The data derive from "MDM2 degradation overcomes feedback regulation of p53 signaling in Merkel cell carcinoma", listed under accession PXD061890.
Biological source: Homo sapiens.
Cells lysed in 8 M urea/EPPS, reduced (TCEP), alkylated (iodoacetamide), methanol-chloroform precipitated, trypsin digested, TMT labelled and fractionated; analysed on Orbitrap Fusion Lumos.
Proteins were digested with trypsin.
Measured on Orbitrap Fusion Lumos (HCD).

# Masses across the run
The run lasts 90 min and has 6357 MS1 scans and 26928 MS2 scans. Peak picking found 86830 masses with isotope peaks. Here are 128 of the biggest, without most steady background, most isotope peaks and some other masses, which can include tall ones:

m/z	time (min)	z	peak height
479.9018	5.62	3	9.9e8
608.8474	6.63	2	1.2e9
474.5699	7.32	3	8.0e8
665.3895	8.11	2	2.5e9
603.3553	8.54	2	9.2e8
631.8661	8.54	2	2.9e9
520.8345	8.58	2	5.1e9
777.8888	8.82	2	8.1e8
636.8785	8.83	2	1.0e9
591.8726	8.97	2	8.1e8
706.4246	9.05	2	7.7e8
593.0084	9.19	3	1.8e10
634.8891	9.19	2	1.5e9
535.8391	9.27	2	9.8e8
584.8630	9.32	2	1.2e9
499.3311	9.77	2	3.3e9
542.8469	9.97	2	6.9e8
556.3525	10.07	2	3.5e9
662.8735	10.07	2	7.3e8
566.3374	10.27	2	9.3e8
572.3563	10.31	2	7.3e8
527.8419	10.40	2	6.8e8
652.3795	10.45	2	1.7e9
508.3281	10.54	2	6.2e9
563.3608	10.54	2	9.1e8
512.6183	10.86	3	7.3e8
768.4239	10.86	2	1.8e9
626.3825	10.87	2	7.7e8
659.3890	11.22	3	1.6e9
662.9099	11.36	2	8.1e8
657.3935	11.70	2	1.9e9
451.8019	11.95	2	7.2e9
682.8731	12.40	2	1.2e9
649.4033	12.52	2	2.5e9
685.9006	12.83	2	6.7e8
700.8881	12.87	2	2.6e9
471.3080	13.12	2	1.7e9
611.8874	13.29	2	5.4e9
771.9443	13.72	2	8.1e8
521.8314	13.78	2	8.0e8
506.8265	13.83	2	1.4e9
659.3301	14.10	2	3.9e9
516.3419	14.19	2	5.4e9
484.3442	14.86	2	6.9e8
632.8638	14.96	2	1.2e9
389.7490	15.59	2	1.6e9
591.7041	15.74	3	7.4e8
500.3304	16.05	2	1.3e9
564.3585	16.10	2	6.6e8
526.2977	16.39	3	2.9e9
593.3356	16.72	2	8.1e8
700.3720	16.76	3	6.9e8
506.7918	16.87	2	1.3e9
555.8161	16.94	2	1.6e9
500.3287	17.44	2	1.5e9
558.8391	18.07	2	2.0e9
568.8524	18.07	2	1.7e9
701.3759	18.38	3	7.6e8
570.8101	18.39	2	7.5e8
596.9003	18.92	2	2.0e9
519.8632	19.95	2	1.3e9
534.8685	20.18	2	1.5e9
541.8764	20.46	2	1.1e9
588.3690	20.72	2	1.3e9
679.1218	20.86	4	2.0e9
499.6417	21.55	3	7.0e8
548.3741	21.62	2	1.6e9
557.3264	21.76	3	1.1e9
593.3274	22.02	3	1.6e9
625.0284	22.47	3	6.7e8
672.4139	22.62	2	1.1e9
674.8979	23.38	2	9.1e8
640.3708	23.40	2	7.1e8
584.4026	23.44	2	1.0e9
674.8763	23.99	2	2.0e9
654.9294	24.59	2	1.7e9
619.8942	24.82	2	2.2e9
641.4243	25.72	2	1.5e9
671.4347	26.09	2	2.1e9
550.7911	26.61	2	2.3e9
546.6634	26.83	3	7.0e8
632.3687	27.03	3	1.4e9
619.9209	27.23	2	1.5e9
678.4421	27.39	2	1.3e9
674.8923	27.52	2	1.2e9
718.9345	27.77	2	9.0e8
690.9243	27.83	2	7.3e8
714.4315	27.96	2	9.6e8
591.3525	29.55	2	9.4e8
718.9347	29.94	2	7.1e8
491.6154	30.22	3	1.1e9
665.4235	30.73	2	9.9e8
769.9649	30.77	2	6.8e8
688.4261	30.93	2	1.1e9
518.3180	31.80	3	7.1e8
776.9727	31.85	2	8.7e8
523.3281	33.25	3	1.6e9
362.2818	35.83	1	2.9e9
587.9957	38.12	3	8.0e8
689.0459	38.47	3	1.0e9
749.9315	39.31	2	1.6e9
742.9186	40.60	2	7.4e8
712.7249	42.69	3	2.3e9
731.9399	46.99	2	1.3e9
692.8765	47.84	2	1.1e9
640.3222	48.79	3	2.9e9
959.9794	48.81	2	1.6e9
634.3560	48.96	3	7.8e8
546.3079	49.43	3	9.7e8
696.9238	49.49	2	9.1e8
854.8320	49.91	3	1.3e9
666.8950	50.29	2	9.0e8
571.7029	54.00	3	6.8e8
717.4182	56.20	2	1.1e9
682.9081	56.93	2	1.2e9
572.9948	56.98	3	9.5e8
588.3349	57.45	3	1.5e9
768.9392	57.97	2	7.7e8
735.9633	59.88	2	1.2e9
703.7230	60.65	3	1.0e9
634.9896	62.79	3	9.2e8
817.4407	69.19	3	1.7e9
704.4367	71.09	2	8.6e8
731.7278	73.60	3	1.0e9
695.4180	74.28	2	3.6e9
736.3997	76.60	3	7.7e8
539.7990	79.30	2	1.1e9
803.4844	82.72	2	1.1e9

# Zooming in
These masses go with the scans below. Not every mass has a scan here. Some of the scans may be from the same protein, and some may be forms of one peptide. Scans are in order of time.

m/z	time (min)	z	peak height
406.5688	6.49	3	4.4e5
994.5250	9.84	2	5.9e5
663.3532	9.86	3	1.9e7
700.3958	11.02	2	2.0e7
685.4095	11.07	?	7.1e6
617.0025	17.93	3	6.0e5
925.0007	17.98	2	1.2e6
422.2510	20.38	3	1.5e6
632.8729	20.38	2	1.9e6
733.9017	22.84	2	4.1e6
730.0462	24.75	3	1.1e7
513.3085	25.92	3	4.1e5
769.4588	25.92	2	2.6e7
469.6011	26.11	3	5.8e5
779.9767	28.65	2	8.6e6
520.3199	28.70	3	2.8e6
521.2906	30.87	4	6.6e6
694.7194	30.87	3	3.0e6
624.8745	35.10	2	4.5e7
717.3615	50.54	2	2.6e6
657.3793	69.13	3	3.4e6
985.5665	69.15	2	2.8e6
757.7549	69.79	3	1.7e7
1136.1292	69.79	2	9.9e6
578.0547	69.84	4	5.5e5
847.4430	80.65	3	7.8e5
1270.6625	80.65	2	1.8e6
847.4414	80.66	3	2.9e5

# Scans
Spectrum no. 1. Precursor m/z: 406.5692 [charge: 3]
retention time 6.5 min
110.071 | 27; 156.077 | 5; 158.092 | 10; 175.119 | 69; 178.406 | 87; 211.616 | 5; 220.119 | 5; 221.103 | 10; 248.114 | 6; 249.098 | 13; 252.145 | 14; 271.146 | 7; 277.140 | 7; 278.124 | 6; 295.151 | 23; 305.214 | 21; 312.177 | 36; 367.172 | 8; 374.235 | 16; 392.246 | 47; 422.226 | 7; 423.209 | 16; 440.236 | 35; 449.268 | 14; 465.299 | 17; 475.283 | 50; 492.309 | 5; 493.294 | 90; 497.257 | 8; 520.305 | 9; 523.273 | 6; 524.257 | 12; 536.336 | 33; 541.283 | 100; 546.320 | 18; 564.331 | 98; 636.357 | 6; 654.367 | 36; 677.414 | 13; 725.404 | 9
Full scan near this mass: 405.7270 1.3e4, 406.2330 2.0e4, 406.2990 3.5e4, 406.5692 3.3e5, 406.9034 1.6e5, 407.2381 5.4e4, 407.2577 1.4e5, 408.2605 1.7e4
Candidate: [+304.2071]-STALTQHR - 99%
Protein: E3 ubiquitin-protein ligase UBR1 (UBR1, Q8IWV7)
Annotation: 541.283 [y4]; 564.331 [b3]; 493.294 [b2]; 175.119 [y1]; 475.283 [b2-18]; 392.246 [b1]; 312.177 [y2]; 654.367 [y5]; 440.236 [y3]; 536.336 [a3]; 110.071 [immonium H]; 295.151 [y2-17]; 305.214 [tag ion]; 546.320 [b3-18]; 465.299 [a2]; 423.209 [y3-17]; 677.414 [b4]; 524.257 [y4-17]; 158.092 [y1-17]; 725.404 [y6]; 367.172 [internal-TQH]; 271.146 [y4(2+)]; 422.226 [y3-18]; 636.357 [y5-18]; 523.273 [y4-18]

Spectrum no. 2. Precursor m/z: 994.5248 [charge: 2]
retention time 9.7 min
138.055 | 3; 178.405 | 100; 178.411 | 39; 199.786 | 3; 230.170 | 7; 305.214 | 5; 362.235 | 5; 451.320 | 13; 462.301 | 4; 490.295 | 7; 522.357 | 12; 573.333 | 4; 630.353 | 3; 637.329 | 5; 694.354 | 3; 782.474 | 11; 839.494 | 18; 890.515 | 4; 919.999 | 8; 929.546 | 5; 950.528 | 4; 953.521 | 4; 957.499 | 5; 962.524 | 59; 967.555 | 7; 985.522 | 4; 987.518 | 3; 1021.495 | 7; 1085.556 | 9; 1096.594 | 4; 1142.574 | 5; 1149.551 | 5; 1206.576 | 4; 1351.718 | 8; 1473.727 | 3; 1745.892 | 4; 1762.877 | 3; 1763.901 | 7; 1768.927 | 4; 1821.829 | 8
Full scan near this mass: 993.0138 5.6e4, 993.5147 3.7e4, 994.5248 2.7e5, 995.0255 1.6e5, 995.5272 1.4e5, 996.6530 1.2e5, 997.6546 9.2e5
Candidate: [+304.2071]-GQM[+15.9949]GPTEQGPYAK[+304.2071] - 99%
Protein: Chloride channel CLIC-like protein 1 (CLCC1, Q96S66)
Annotation: 962.524 [precursor-64(2+)]; 839.494 [y5]; 451.320 [y1]; 522.357 [y2]; 782.474 [y4]; 1085.556 [b8-64]; 1351.718 [y10]; 490.295 [b2]; 1021.495 [b7]; 967.555 [y6]; 957.499 [b7-64]; 1149.551 [b8]; 305.214 [tag ion]; 1142.574 [b9-64]; 637.329 [b3]; 362.235 [b1]; 1096.594 [y7]; 1206.576 [b9]; 985.522 [precursor-18(2+)]; 573.333 [b3-64]; 950.528 [y6-17]; 462.301 [a2]; 694.354 [b4]; 1473.727 [b12-64]; 630.353 [b4-64]

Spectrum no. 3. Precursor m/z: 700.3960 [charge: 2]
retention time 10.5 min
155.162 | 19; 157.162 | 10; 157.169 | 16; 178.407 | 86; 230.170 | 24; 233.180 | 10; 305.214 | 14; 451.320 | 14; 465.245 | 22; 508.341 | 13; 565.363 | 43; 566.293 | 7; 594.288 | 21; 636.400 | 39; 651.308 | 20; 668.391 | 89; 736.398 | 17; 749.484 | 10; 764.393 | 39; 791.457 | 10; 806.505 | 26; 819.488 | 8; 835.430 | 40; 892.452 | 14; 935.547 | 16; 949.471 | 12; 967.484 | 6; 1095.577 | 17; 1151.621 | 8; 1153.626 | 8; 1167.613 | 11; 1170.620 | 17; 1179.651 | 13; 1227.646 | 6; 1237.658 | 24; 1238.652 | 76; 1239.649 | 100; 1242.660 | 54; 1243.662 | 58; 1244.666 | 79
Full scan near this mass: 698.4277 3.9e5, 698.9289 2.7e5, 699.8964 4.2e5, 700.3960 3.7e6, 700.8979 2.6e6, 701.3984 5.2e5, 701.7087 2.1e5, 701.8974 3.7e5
Candidate: [+304.2071]-C[+57.0215]EGLAGGK[+304.2071] - 99%
Protein: Neuronal pentraxin-2 (NPTX2, P47972)
Annotation: 565.363 [y3]; 835.430 [b5]; 636.400 [y4]; 764.393 [b4]; 806.505 [y6]; 465.245 [b1]; 594.288 [b2]; 651.308 [b3]; 736.398 [a4]; 935.547 [y7]; 305.214 [tag ion]; 451.320 [y1]; 892.452 [b6]; 508.341 [y2]; 949.471 [b7]; 749.484 [y5]; 566.293 [a2]

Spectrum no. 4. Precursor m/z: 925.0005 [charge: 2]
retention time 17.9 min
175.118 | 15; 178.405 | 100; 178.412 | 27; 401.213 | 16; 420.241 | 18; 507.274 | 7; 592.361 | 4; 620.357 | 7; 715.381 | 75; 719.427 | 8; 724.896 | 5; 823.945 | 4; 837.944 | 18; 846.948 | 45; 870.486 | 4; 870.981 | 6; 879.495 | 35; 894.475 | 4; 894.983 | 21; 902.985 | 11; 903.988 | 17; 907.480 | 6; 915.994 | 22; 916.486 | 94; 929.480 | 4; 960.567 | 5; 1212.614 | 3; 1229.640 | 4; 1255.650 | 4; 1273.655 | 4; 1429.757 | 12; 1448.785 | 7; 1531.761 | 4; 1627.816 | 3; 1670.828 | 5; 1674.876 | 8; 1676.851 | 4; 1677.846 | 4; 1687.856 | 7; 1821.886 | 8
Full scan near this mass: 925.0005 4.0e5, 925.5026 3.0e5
Candidate: [+304.2071]-DSIVQLC[+57.0215]TARPER - 99%
Protein: cAMP-dependent protein kinase type I-alpha regulatory subunit (PRKAR1A, P10644)
Annotation: 916.486 [precursor-17(2+)]; 715.381 [y12(2+)]; 915.994 [precursor-18(2+)]; 837.944 [b12(2+)]; 420.241 [b1]; 401.213 [y3]; 175.118 [y1]; 1429.757 [y12]; 1674.876 [b12]; 719.427 [b4]; 620.357 [b3]; 1448.785 [b10]; 507.274 [b2]; 724.896 [b10(2+)]; 960.567 [b6]; 592.361 [a3]; 1229.640 [y10]; 1212.614 [y10-17]

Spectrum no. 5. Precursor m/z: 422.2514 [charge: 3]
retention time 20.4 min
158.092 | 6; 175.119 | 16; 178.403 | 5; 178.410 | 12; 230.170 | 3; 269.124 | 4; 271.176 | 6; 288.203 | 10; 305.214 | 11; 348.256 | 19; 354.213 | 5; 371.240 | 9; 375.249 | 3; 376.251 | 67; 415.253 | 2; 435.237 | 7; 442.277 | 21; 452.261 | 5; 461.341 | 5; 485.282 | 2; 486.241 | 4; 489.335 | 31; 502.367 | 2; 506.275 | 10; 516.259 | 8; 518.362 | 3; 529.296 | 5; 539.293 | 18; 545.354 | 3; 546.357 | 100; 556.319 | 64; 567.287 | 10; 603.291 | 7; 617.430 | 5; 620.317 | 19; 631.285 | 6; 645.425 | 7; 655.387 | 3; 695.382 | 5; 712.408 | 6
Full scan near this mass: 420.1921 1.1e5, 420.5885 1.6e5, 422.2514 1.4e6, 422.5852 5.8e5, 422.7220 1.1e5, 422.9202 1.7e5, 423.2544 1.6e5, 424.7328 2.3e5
Candidate: [+304.2071]-ALGVNAM[+15.9949]LR - 99%
Protein: Cellular retinoic acid-binding protein 1 (CRABP1, P29762)
Annotation: 546.357 [b3]; 376.251 [b1]; 556.319 [y5-64]; 489.335 [b2]; 442.277 [y4-64]; 620.317 [y5]; 348.256 [a1]; 175.119 [y1]; 305.214 [tag ion]; 506.275 [y4]; 288.203 [y2]; 371.240 [y3-64]; 645.425 [b4]; 435.237 [y3]; 603.291 [y5-17]; 271.176 [y2-17]; 712.408 [y7-64]; 158.092 [y1-17]; 461.341 [a2]; 617.430 [a4]; 518.362 [a3]; 655.387 [y6-64]

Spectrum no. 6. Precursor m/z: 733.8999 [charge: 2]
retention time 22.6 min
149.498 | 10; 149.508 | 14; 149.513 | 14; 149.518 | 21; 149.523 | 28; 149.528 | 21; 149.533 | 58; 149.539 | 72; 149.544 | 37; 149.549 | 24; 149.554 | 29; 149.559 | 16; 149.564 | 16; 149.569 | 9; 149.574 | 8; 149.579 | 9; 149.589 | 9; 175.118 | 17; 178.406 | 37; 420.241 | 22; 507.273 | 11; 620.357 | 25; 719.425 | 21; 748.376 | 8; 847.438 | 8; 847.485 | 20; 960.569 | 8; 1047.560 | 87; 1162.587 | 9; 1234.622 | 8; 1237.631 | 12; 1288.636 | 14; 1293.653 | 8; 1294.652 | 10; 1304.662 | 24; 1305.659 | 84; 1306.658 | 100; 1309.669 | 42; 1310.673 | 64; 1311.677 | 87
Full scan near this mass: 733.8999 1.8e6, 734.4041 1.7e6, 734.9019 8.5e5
Relative to scan 4, this peptide measures about 382.20 Da lighter. Shared peaks include scan 4's b1, b2, b3, b4, b6 and y1. Moved by the same mass: scan 4's y10 to 847.438 (y7 here), y12 to 1047.560 (y9 here).
Candidate: [+304.2071]-DSIVQLC[+57.0215]TAR - 99%
Protein: cAMP-dependent protein kinase type I-alpha regulatory subunit (PRKAR1A, P10644)
Annotation: 1047.560 [y9]; 620.357 [b3]; 420.241 [b1]; 719.425 [b4]; 847.485 [b5]; 175.118 [y1]; 507.273 [b2]; 847.438 [y7]; 960.569 [b6]; 748.376 [y6]

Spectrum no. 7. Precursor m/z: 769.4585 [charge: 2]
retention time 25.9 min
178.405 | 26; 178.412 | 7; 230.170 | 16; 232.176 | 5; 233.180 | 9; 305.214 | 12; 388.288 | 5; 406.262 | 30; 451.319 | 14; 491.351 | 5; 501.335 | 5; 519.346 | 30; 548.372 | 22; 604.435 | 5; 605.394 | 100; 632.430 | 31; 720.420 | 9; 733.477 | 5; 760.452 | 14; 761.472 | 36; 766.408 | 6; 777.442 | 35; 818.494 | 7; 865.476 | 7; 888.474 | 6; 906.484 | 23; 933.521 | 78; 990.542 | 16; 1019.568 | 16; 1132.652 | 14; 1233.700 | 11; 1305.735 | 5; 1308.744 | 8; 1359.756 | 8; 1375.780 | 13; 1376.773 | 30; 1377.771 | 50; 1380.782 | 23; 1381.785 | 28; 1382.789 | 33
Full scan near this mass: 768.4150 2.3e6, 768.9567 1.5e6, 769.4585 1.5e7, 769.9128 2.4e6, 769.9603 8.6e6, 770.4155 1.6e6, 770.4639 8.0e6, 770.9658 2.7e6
Candidate: [+304.2071]-TLLEGDGPK[+304.2071] - 99%
Protein: Cellular retinoic acid-binding protein 1 (CRABP1, P29762)
Annotation: 605.394 [y3]; 933.521 [b6]; 761.472 [b4]; 777.442 [y5]; 632.430 [b3]; 406.262 [b1]; 519.346 [b2]; 906.484 [y6]; 548.372 [y2]; 990.542 [b7]; 1019.568 [y7]; 760.452 [precursor-18(2+)]; 1132.652 [y8]; 451.319 [y1]; 305.214 [tag ion]; 720.420 [y4]; 818.494 [b5]; 888.474 [y6-18]; 491.351 [a2]; 604.435 [a3]; 501.335 [b2-18]; 733.477 [a4]

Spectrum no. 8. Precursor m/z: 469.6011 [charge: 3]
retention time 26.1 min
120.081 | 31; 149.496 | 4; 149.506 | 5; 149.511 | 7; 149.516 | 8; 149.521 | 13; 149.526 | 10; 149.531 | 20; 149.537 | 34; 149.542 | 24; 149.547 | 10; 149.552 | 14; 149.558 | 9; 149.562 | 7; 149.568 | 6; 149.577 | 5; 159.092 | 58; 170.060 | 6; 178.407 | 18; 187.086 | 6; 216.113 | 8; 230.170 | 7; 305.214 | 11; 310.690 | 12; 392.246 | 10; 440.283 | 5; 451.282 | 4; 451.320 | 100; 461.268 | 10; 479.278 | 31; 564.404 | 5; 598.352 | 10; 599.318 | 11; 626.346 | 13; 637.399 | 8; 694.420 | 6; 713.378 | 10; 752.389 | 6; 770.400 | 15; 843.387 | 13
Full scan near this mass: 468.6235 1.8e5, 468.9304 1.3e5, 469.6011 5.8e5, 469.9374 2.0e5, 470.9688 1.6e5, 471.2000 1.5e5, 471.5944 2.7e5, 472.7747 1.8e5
Candidate: [+304.2071]-SSFSGWK[+304.2071] - 99%
Protein: Testis-expressed protein 10 (TEX10, Q9NXF1)
Annotation: 451.320 [y1]; 159.092 [immonium W]; 479.278 [b2]; 120.081 [immonium F]; 770.400 [b5]; 626.346 [b3]; 310.690 [y2-17(2+)]; 305.214 [tag ion]; 598.352 [a3]; 713.378 [b4]; 392.246 [b1]; 461.268 [b2-18]; 637.399 [y2]; 694.420 [y3]; 752.389 [b5-18]; 451.282 [a2]

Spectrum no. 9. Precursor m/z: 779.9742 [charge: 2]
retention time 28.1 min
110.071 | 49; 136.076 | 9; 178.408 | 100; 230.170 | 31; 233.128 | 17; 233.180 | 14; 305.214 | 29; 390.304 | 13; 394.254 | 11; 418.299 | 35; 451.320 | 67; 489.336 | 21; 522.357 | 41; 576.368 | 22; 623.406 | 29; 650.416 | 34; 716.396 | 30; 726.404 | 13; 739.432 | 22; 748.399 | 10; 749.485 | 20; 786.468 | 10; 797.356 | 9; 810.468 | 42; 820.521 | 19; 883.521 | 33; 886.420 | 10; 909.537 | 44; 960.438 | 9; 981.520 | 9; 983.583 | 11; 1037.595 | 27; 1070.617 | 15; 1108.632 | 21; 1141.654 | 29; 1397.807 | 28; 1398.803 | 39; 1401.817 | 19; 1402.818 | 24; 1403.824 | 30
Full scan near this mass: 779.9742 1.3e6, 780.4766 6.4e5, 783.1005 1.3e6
Candidate: [+304.2071]-LASYAVQAK[+304.2071] - 99%
Protein: Radixin (RDX, P35241) (or a close relative)
Annotation: 451.320 [y1]; 909.537 [b6]; 810.468 [b5]; 522.357 [y2]; 418.299 [b1]; 650.416 [y3]; 305.214 [tag ion]; 1141.654 [y8]; 1037.595 [b7]; 739.432 [b4]; 576.368 [b3]; 489.336 [b2]; 1108.632 [b8]; 749.485 [y4]; 820.521 [y5]; 1070.617 [y7]; 390.304 [a1]; 983.583 [y6]; 136.076 [immonium Y]

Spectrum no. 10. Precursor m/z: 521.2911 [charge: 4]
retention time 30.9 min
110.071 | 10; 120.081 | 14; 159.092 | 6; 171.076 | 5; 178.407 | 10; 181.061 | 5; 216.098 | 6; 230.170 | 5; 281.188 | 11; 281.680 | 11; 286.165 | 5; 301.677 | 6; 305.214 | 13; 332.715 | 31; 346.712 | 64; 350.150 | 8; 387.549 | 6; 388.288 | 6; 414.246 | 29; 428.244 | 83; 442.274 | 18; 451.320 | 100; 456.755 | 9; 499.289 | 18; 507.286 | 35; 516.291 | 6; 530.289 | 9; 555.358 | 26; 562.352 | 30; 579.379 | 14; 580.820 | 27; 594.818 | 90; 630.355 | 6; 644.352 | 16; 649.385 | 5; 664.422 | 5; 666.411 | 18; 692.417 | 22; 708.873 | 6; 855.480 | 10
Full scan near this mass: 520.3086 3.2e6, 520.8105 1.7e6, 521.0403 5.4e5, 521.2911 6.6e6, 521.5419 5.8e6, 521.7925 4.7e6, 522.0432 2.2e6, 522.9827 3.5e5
Candidate: [+304.2071]-HLHYWFVESQK[+304.2071] - 99%
Protein: Lysosomal protective protein (CTSA, P10619)
Annotation: 451.320 [y1]; 594.818 [b6(2+)]; 428.244 [b4(2+)]; 346.712 [b3(2+)]; 562.352 [y2-17]; 555.358 [b2]; 692.417 [b3]; 666.411 [y3]; 442.274 [b1]; 644.352 [b7(2+)]; 120.081 [immonium F]; 579.379 [y2]; 305.214 [tag ion]; 281.680 [y2-17(2+)]; 110.071 [immonium H]; 855.480 [b4]; 350.150 [internal-YW]; 708.873 [b8(2+)]; 159.092 [immonium W]; 216.098 [internal-SQ]; 649.385 [y3-17]; 664.422 [a3]

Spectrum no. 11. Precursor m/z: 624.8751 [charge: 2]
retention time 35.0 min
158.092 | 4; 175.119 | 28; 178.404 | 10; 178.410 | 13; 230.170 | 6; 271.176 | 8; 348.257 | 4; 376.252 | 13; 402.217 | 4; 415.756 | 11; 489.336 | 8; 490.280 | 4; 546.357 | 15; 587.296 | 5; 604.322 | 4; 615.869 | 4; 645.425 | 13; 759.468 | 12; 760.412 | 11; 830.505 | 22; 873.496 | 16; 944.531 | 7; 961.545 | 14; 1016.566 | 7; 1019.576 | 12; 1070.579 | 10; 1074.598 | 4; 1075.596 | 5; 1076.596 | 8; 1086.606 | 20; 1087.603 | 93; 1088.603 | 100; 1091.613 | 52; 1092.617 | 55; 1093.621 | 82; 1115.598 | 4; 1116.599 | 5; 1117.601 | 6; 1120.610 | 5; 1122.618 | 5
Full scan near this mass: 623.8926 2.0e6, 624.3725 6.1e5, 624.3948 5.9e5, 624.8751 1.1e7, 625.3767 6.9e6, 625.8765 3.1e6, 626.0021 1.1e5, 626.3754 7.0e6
Against scan 5, this peptide measures about 16.00 Da lighter. Recurring here: scan 5's b1, b2, b3, b4 and y1. Moved by the same mass: that scan's y4 to 490.280, y5 to 604.322.
Candidate: [+304.2071]-ALGVNAMLR - 99%
Protein: Cellular retinoic acid-binding protein 1 (CRABP1, P29762)
Annotation: 175.119 [y1]; 830.505 [b6]; 873.496 [y8]; 546.357 [b3]; 961.545 [b7]; 376.252 [b1]; 645.425 [b4]; 759.468 [b5]; 760.412 [y7]; 489.336 [b2]; 271.176 [y2-17]; 587.296 [y5-17]; 490.280 [y4]; 615.869 [precursor-18(2+)]; 348.257 [a1]; 402.217 [y3-17]; 604.322 [y5]; 158.092 [y1-17]

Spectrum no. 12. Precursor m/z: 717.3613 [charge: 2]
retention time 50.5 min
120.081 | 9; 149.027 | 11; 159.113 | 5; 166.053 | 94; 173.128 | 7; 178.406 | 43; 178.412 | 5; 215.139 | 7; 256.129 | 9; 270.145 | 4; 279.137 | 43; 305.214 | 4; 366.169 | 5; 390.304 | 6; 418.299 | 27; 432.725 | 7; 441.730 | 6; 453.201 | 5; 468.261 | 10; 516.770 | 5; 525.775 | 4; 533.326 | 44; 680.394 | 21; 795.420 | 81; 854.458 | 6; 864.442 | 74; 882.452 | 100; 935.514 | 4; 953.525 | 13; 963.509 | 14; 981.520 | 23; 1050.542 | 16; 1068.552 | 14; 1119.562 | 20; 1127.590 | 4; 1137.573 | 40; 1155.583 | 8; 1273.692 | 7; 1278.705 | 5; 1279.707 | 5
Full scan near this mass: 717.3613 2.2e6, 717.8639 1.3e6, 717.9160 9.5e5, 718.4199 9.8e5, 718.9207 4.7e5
Candidate: [+304.2071]-IDFDSVSSIM[+15.9949] - 99%
Protein: Eukaryotic translation initiation factor 3 subunit K (EIF3K, Q9UBQ5)
Annotation: 882.452 [b5]; 166.053 [y1]; 795.420 [b4]; 864.442 [b5-18]; 533.326 [b2]; 279.137 [y2]; 1137.573 [b8-18]; 418.299 [b1]; 981.520 [b6]; 680.394 [b3]; 1050.542 [b7-18]; 963.509 [b6-18]; 1068.552 [b7]; 953.525 [a6]; 120.081 [immonium F]; 1155.583 [b8]; 215.139 [y2-64]; 854.458 [a5]; 390.304 [a1]; 453.201 [y4]; 366.169 [y3]; 1127.590 [a8]; 305.214 [tag ion]

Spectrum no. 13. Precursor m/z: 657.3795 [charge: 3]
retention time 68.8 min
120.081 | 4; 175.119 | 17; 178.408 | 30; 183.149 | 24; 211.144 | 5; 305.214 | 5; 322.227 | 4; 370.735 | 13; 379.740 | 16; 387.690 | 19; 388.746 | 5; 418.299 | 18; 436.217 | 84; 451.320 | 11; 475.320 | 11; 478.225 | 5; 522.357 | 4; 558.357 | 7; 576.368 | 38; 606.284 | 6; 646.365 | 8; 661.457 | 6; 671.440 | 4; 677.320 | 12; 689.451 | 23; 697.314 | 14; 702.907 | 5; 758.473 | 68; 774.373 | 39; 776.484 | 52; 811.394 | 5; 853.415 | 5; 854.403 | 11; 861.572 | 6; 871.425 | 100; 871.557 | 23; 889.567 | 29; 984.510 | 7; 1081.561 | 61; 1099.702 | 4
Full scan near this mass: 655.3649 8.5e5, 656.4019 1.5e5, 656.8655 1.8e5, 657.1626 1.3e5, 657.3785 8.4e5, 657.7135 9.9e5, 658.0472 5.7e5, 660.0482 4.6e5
Candidate: [+304.2071]-LGTLSLPLPPAQTSDR - 99%
Protein: DNA-directed RNA polymerase I subunit RPA49 (POLR1E, Q9GZS1)
Annotation: 871.425 [y8]; 436.217 [y8(2+)]; 758.473 [b5-18]; 1081.561 [y10]; 776.484 [b5]; 774.373 [y7]; 576.368 [b3]; 889.567 [b6]; 183.149 [internal-LP-28]; 871.557 [b6-18]; 689.451 [b4]; 387.690 [y7(2+)]; 418.299 [b1]; 175.119 [y1]; 677.320 [y6]; 475.320 [b2]; 854.403 [y8-17]; 558.357 [b3-18]; 984.510 [y9]; 661.457 [a4]; 606.284 [y5]; 861.572 [a6]; 305.214 [tag ion]; 853.415 [y8-18]; 211.144 [internal-LP]; 478.225 [y4]; 1099.702 [b8]; 671.440 [b4-18]

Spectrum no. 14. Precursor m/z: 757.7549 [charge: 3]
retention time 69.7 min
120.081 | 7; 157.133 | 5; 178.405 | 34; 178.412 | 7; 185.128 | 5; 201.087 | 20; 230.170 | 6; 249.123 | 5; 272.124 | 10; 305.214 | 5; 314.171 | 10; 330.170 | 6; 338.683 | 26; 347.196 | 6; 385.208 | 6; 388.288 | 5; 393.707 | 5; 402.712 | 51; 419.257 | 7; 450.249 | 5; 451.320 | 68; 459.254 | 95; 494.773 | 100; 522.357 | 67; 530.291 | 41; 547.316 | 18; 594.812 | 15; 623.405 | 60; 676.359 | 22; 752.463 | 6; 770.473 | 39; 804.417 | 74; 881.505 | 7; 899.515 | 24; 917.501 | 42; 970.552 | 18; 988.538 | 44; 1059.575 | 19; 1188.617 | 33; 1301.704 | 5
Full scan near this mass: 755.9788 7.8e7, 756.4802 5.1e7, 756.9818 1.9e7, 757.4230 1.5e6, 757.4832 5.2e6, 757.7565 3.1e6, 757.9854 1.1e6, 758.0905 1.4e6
Candidate: [+304.2071]-NQEQLAAELAEFTAK[+304.2071] - 99%
Protein: Radixin (RDX, P35241)
Annotation: 804.417 [b4]; 451.320 [y1]; 522.357 [y2]; 623.405 [y3]; 988.538 [b6]; 917.501 [b5]; 530.291 [b2-17]; 770.473 [y4]; 1188.617 [b8]; 899.515 [y5]; 676.359 [b3]; 201.087 [internal-AE]; 1059.575 [b7]; 547.316 [b2]; 970.552 [y6]; 272.124 [internal-AAE]; 314.171 [internal-AEL]; 419.257 [b1]; 120.081 [immonium F]; 881.505 [y5-18]; 385.208 [internal-LAAE]; 752.463 [y4-18]; 249.123 [internal-FT]; 1301.704 [b9]; 305.214 [tag ion]; 185.128 [internal-LA]; 157.133 [internal-LA-28]

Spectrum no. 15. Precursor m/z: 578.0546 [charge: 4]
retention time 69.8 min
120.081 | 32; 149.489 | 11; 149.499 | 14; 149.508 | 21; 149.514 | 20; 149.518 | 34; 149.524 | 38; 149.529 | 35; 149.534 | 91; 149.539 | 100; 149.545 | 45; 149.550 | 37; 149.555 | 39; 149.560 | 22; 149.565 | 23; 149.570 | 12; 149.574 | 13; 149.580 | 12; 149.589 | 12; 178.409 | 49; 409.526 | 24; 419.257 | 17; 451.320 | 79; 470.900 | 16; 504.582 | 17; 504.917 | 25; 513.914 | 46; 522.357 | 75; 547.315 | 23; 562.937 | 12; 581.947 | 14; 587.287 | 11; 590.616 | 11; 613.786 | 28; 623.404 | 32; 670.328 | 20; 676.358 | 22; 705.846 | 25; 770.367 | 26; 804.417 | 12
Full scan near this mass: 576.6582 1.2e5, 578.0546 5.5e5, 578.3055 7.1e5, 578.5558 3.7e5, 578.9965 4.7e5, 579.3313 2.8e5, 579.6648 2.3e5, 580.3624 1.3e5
Compared with scan 14, this peptide measures about 37.95 Da heavier. The peaks in common include scan 14's b1, b2, b3, b4, y1, y2 and y3.
Candidate: [+304.2071]-NQEQLAAELAEFTAK[+304.2071] plus a calcium ion in place of two protons (+37.947 Da), site not determined - 90%
Protein: Radixin (RDX, P35241)
Annotation: 451.320 [y1]; 522.357 [y2]; 623.404 [y3]; 120.081 [immonium F]; 547.315 [b2]; 676.358 [b3]; 419.257 [b1]; 804.417 [b4]

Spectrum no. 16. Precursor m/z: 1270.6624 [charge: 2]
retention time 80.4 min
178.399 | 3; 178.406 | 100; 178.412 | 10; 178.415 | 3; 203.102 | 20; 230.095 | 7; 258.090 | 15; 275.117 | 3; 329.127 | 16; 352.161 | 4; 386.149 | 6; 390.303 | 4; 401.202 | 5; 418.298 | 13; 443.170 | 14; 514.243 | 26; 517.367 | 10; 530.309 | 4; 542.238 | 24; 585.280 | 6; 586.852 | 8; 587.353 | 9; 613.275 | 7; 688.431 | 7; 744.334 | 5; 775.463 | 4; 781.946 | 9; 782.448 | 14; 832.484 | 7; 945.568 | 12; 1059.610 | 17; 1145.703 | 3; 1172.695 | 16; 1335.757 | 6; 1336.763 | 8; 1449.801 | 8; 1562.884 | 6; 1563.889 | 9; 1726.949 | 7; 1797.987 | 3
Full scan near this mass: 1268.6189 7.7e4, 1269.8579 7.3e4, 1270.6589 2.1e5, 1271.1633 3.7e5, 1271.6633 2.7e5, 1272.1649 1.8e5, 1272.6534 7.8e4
Candidate: [+304.2071]-IVGNSGLNIYNLYAPC[+57.0215]AGGVPS - 99%
Protein: Lysosomal protective protein (CTSA, P10619)
Annotation: 542.238 [internal-PC[+57.0215]AGGV]; 203.102 [y2]; 1059.610 [b8]; 1172.695 [b9]; 329.127 [internal-APC[+57.0215]]; 443.170 [internal-PC[+57.0215]AGG]; 418.298 [b1]; 945.568 [b7]; 517.367 [b2]; 1563.889 [b12+i]; 1336.763 [b10+i]; 1449.801 [b11]; 832.484 [b6]; 688.431 [b4]; 1335.757 [b10]; 1562.884 [b12]; 386.149 [internal-PC[+57.0215]AG]; 744.334 [y8]; 775.463 [b5]; 390.303 [a1]

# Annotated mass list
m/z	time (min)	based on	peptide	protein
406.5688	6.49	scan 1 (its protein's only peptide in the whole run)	[+304.2071]-STALTQHR	UBR1 (rests on one peptide)
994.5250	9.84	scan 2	[+304.2071]-GQM[+15.9949]GPTEQGPYAK[+304.2071]	CLCC1
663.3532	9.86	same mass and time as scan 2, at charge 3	[+304.2071]-GQM[+15.9949]GPTEQGPYAK[+304.2071]	CLCC1
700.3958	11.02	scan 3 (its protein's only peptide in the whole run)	[+304.2071]-C[+57.0215]EGLAGGK[+304.2071]	NPTX2 (rests on one peptide)
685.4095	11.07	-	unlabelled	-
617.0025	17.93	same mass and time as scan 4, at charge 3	[+304.2071]-DSIVQLC[+57.0215]TARPER	PRKAR1A
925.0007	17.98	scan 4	[+304.2071]-DSIVQLC[+57.0215]TARPER	PRKAR1A
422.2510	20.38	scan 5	[+304.2071]-ALGVNAM[+15.9949]LR	CRABP1
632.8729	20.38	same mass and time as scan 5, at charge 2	[+304.2071]-ALGVNAM[+15.9949]LR	CRABP1
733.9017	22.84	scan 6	[+304.2071]-DSIVQLC[+57.0215]TAR	PRKAR1A
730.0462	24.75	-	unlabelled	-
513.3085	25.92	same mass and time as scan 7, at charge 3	[+304.2071]-TLLEGDGPK[+304.2071]	CRABP1
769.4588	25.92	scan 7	[+304.2071]-TLLEGDGPK[+304.2071]	CRABP1
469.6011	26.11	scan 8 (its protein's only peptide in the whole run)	[+304.2071]-SSFSGWK[+304.2071]	TEX10 (rests on one peptide)
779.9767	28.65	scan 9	[+304.2071]-LASYAVQAK[+304.2071]	RDX (or a close relative)
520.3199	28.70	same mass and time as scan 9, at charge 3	[+304.2071]-LASYAVQAK[+304.2071]	RDX (or a close relative)
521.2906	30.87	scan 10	[+304.2071]-HLHYWFVESQK[+304.2071]	CTSA
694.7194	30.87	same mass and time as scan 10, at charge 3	[+304.2071]-HLHYWFVESQK[+304.2071]	CTSA
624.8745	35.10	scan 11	[+304.2071]-ALGVNAMLR	CRABP1
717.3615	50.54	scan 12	[+304.2071]-IDFDSVSSIM[+15.9949]	EIF3K
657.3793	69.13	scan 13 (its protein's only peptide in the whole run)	[+304.2071]-LGTLSLPLPPAQTSDR	POLR1E (rests on one peptide)
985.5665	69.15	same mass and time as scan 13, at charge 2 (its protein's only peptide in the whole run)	[+304.2071]-LGTLSLPLPPAQTSDR	POLR1E (rests on one peptide)
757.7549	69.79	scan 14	[+304.2071]-NQEQLAAELAEFTAK[+304.2071]	RDX
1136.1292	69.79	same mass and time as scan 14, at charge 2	[+304.2071]-NQEQLAAELAEFTAK[+304.2071]	RDX
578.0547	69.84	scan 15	[+304.2071]-NQEQLAAELAEFTAK[+304.2071], carrying a calcium ion in place of two protons (+37.947 Da) at an undetermined site	RDX
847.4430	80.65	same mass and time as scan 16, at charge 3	[+304.2071]-IVGNSGLNIYNLYAPC[+57.0215]AGGVPS	CTSA
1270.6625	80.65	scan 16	[+304.2071]-IVGNSGLNIYNLYAPC[+57.0215]AGGVPS	CTSA
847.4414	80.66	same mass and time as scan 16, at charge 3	[+304.2071]-IVGNSGLNIYNLYAPC[+57.0215]AGGVPS	CTSA

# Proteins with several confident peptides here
- Scans 4 and 6: 2 peptides of cAMP-dependent protein kinase type I-alpha regulatory subunit (PRKAR1A, P10644). These scans cover residues 33-45 of its 381 residues.
- Scans 5, 7 and 11: 2 peptides of Cellular retinoic acid-binding protein 1 (CRABP1, P29762). These scans cover residues 22-30 and 99-107 of its 137 residues.
- Scans 9, 14 and 15: 2 peptides of Radixin (RDX, P35241). These scans cover residues 125-133 and 413-427 of its 583 residues. 1 of the peptides could also come from a close relative.
- Scans 10 and 16: 2 peptides of Lysosomal protective protein (CTSA, P10619). These scans cover residues 61-71 and 266-287 of its 480 residues.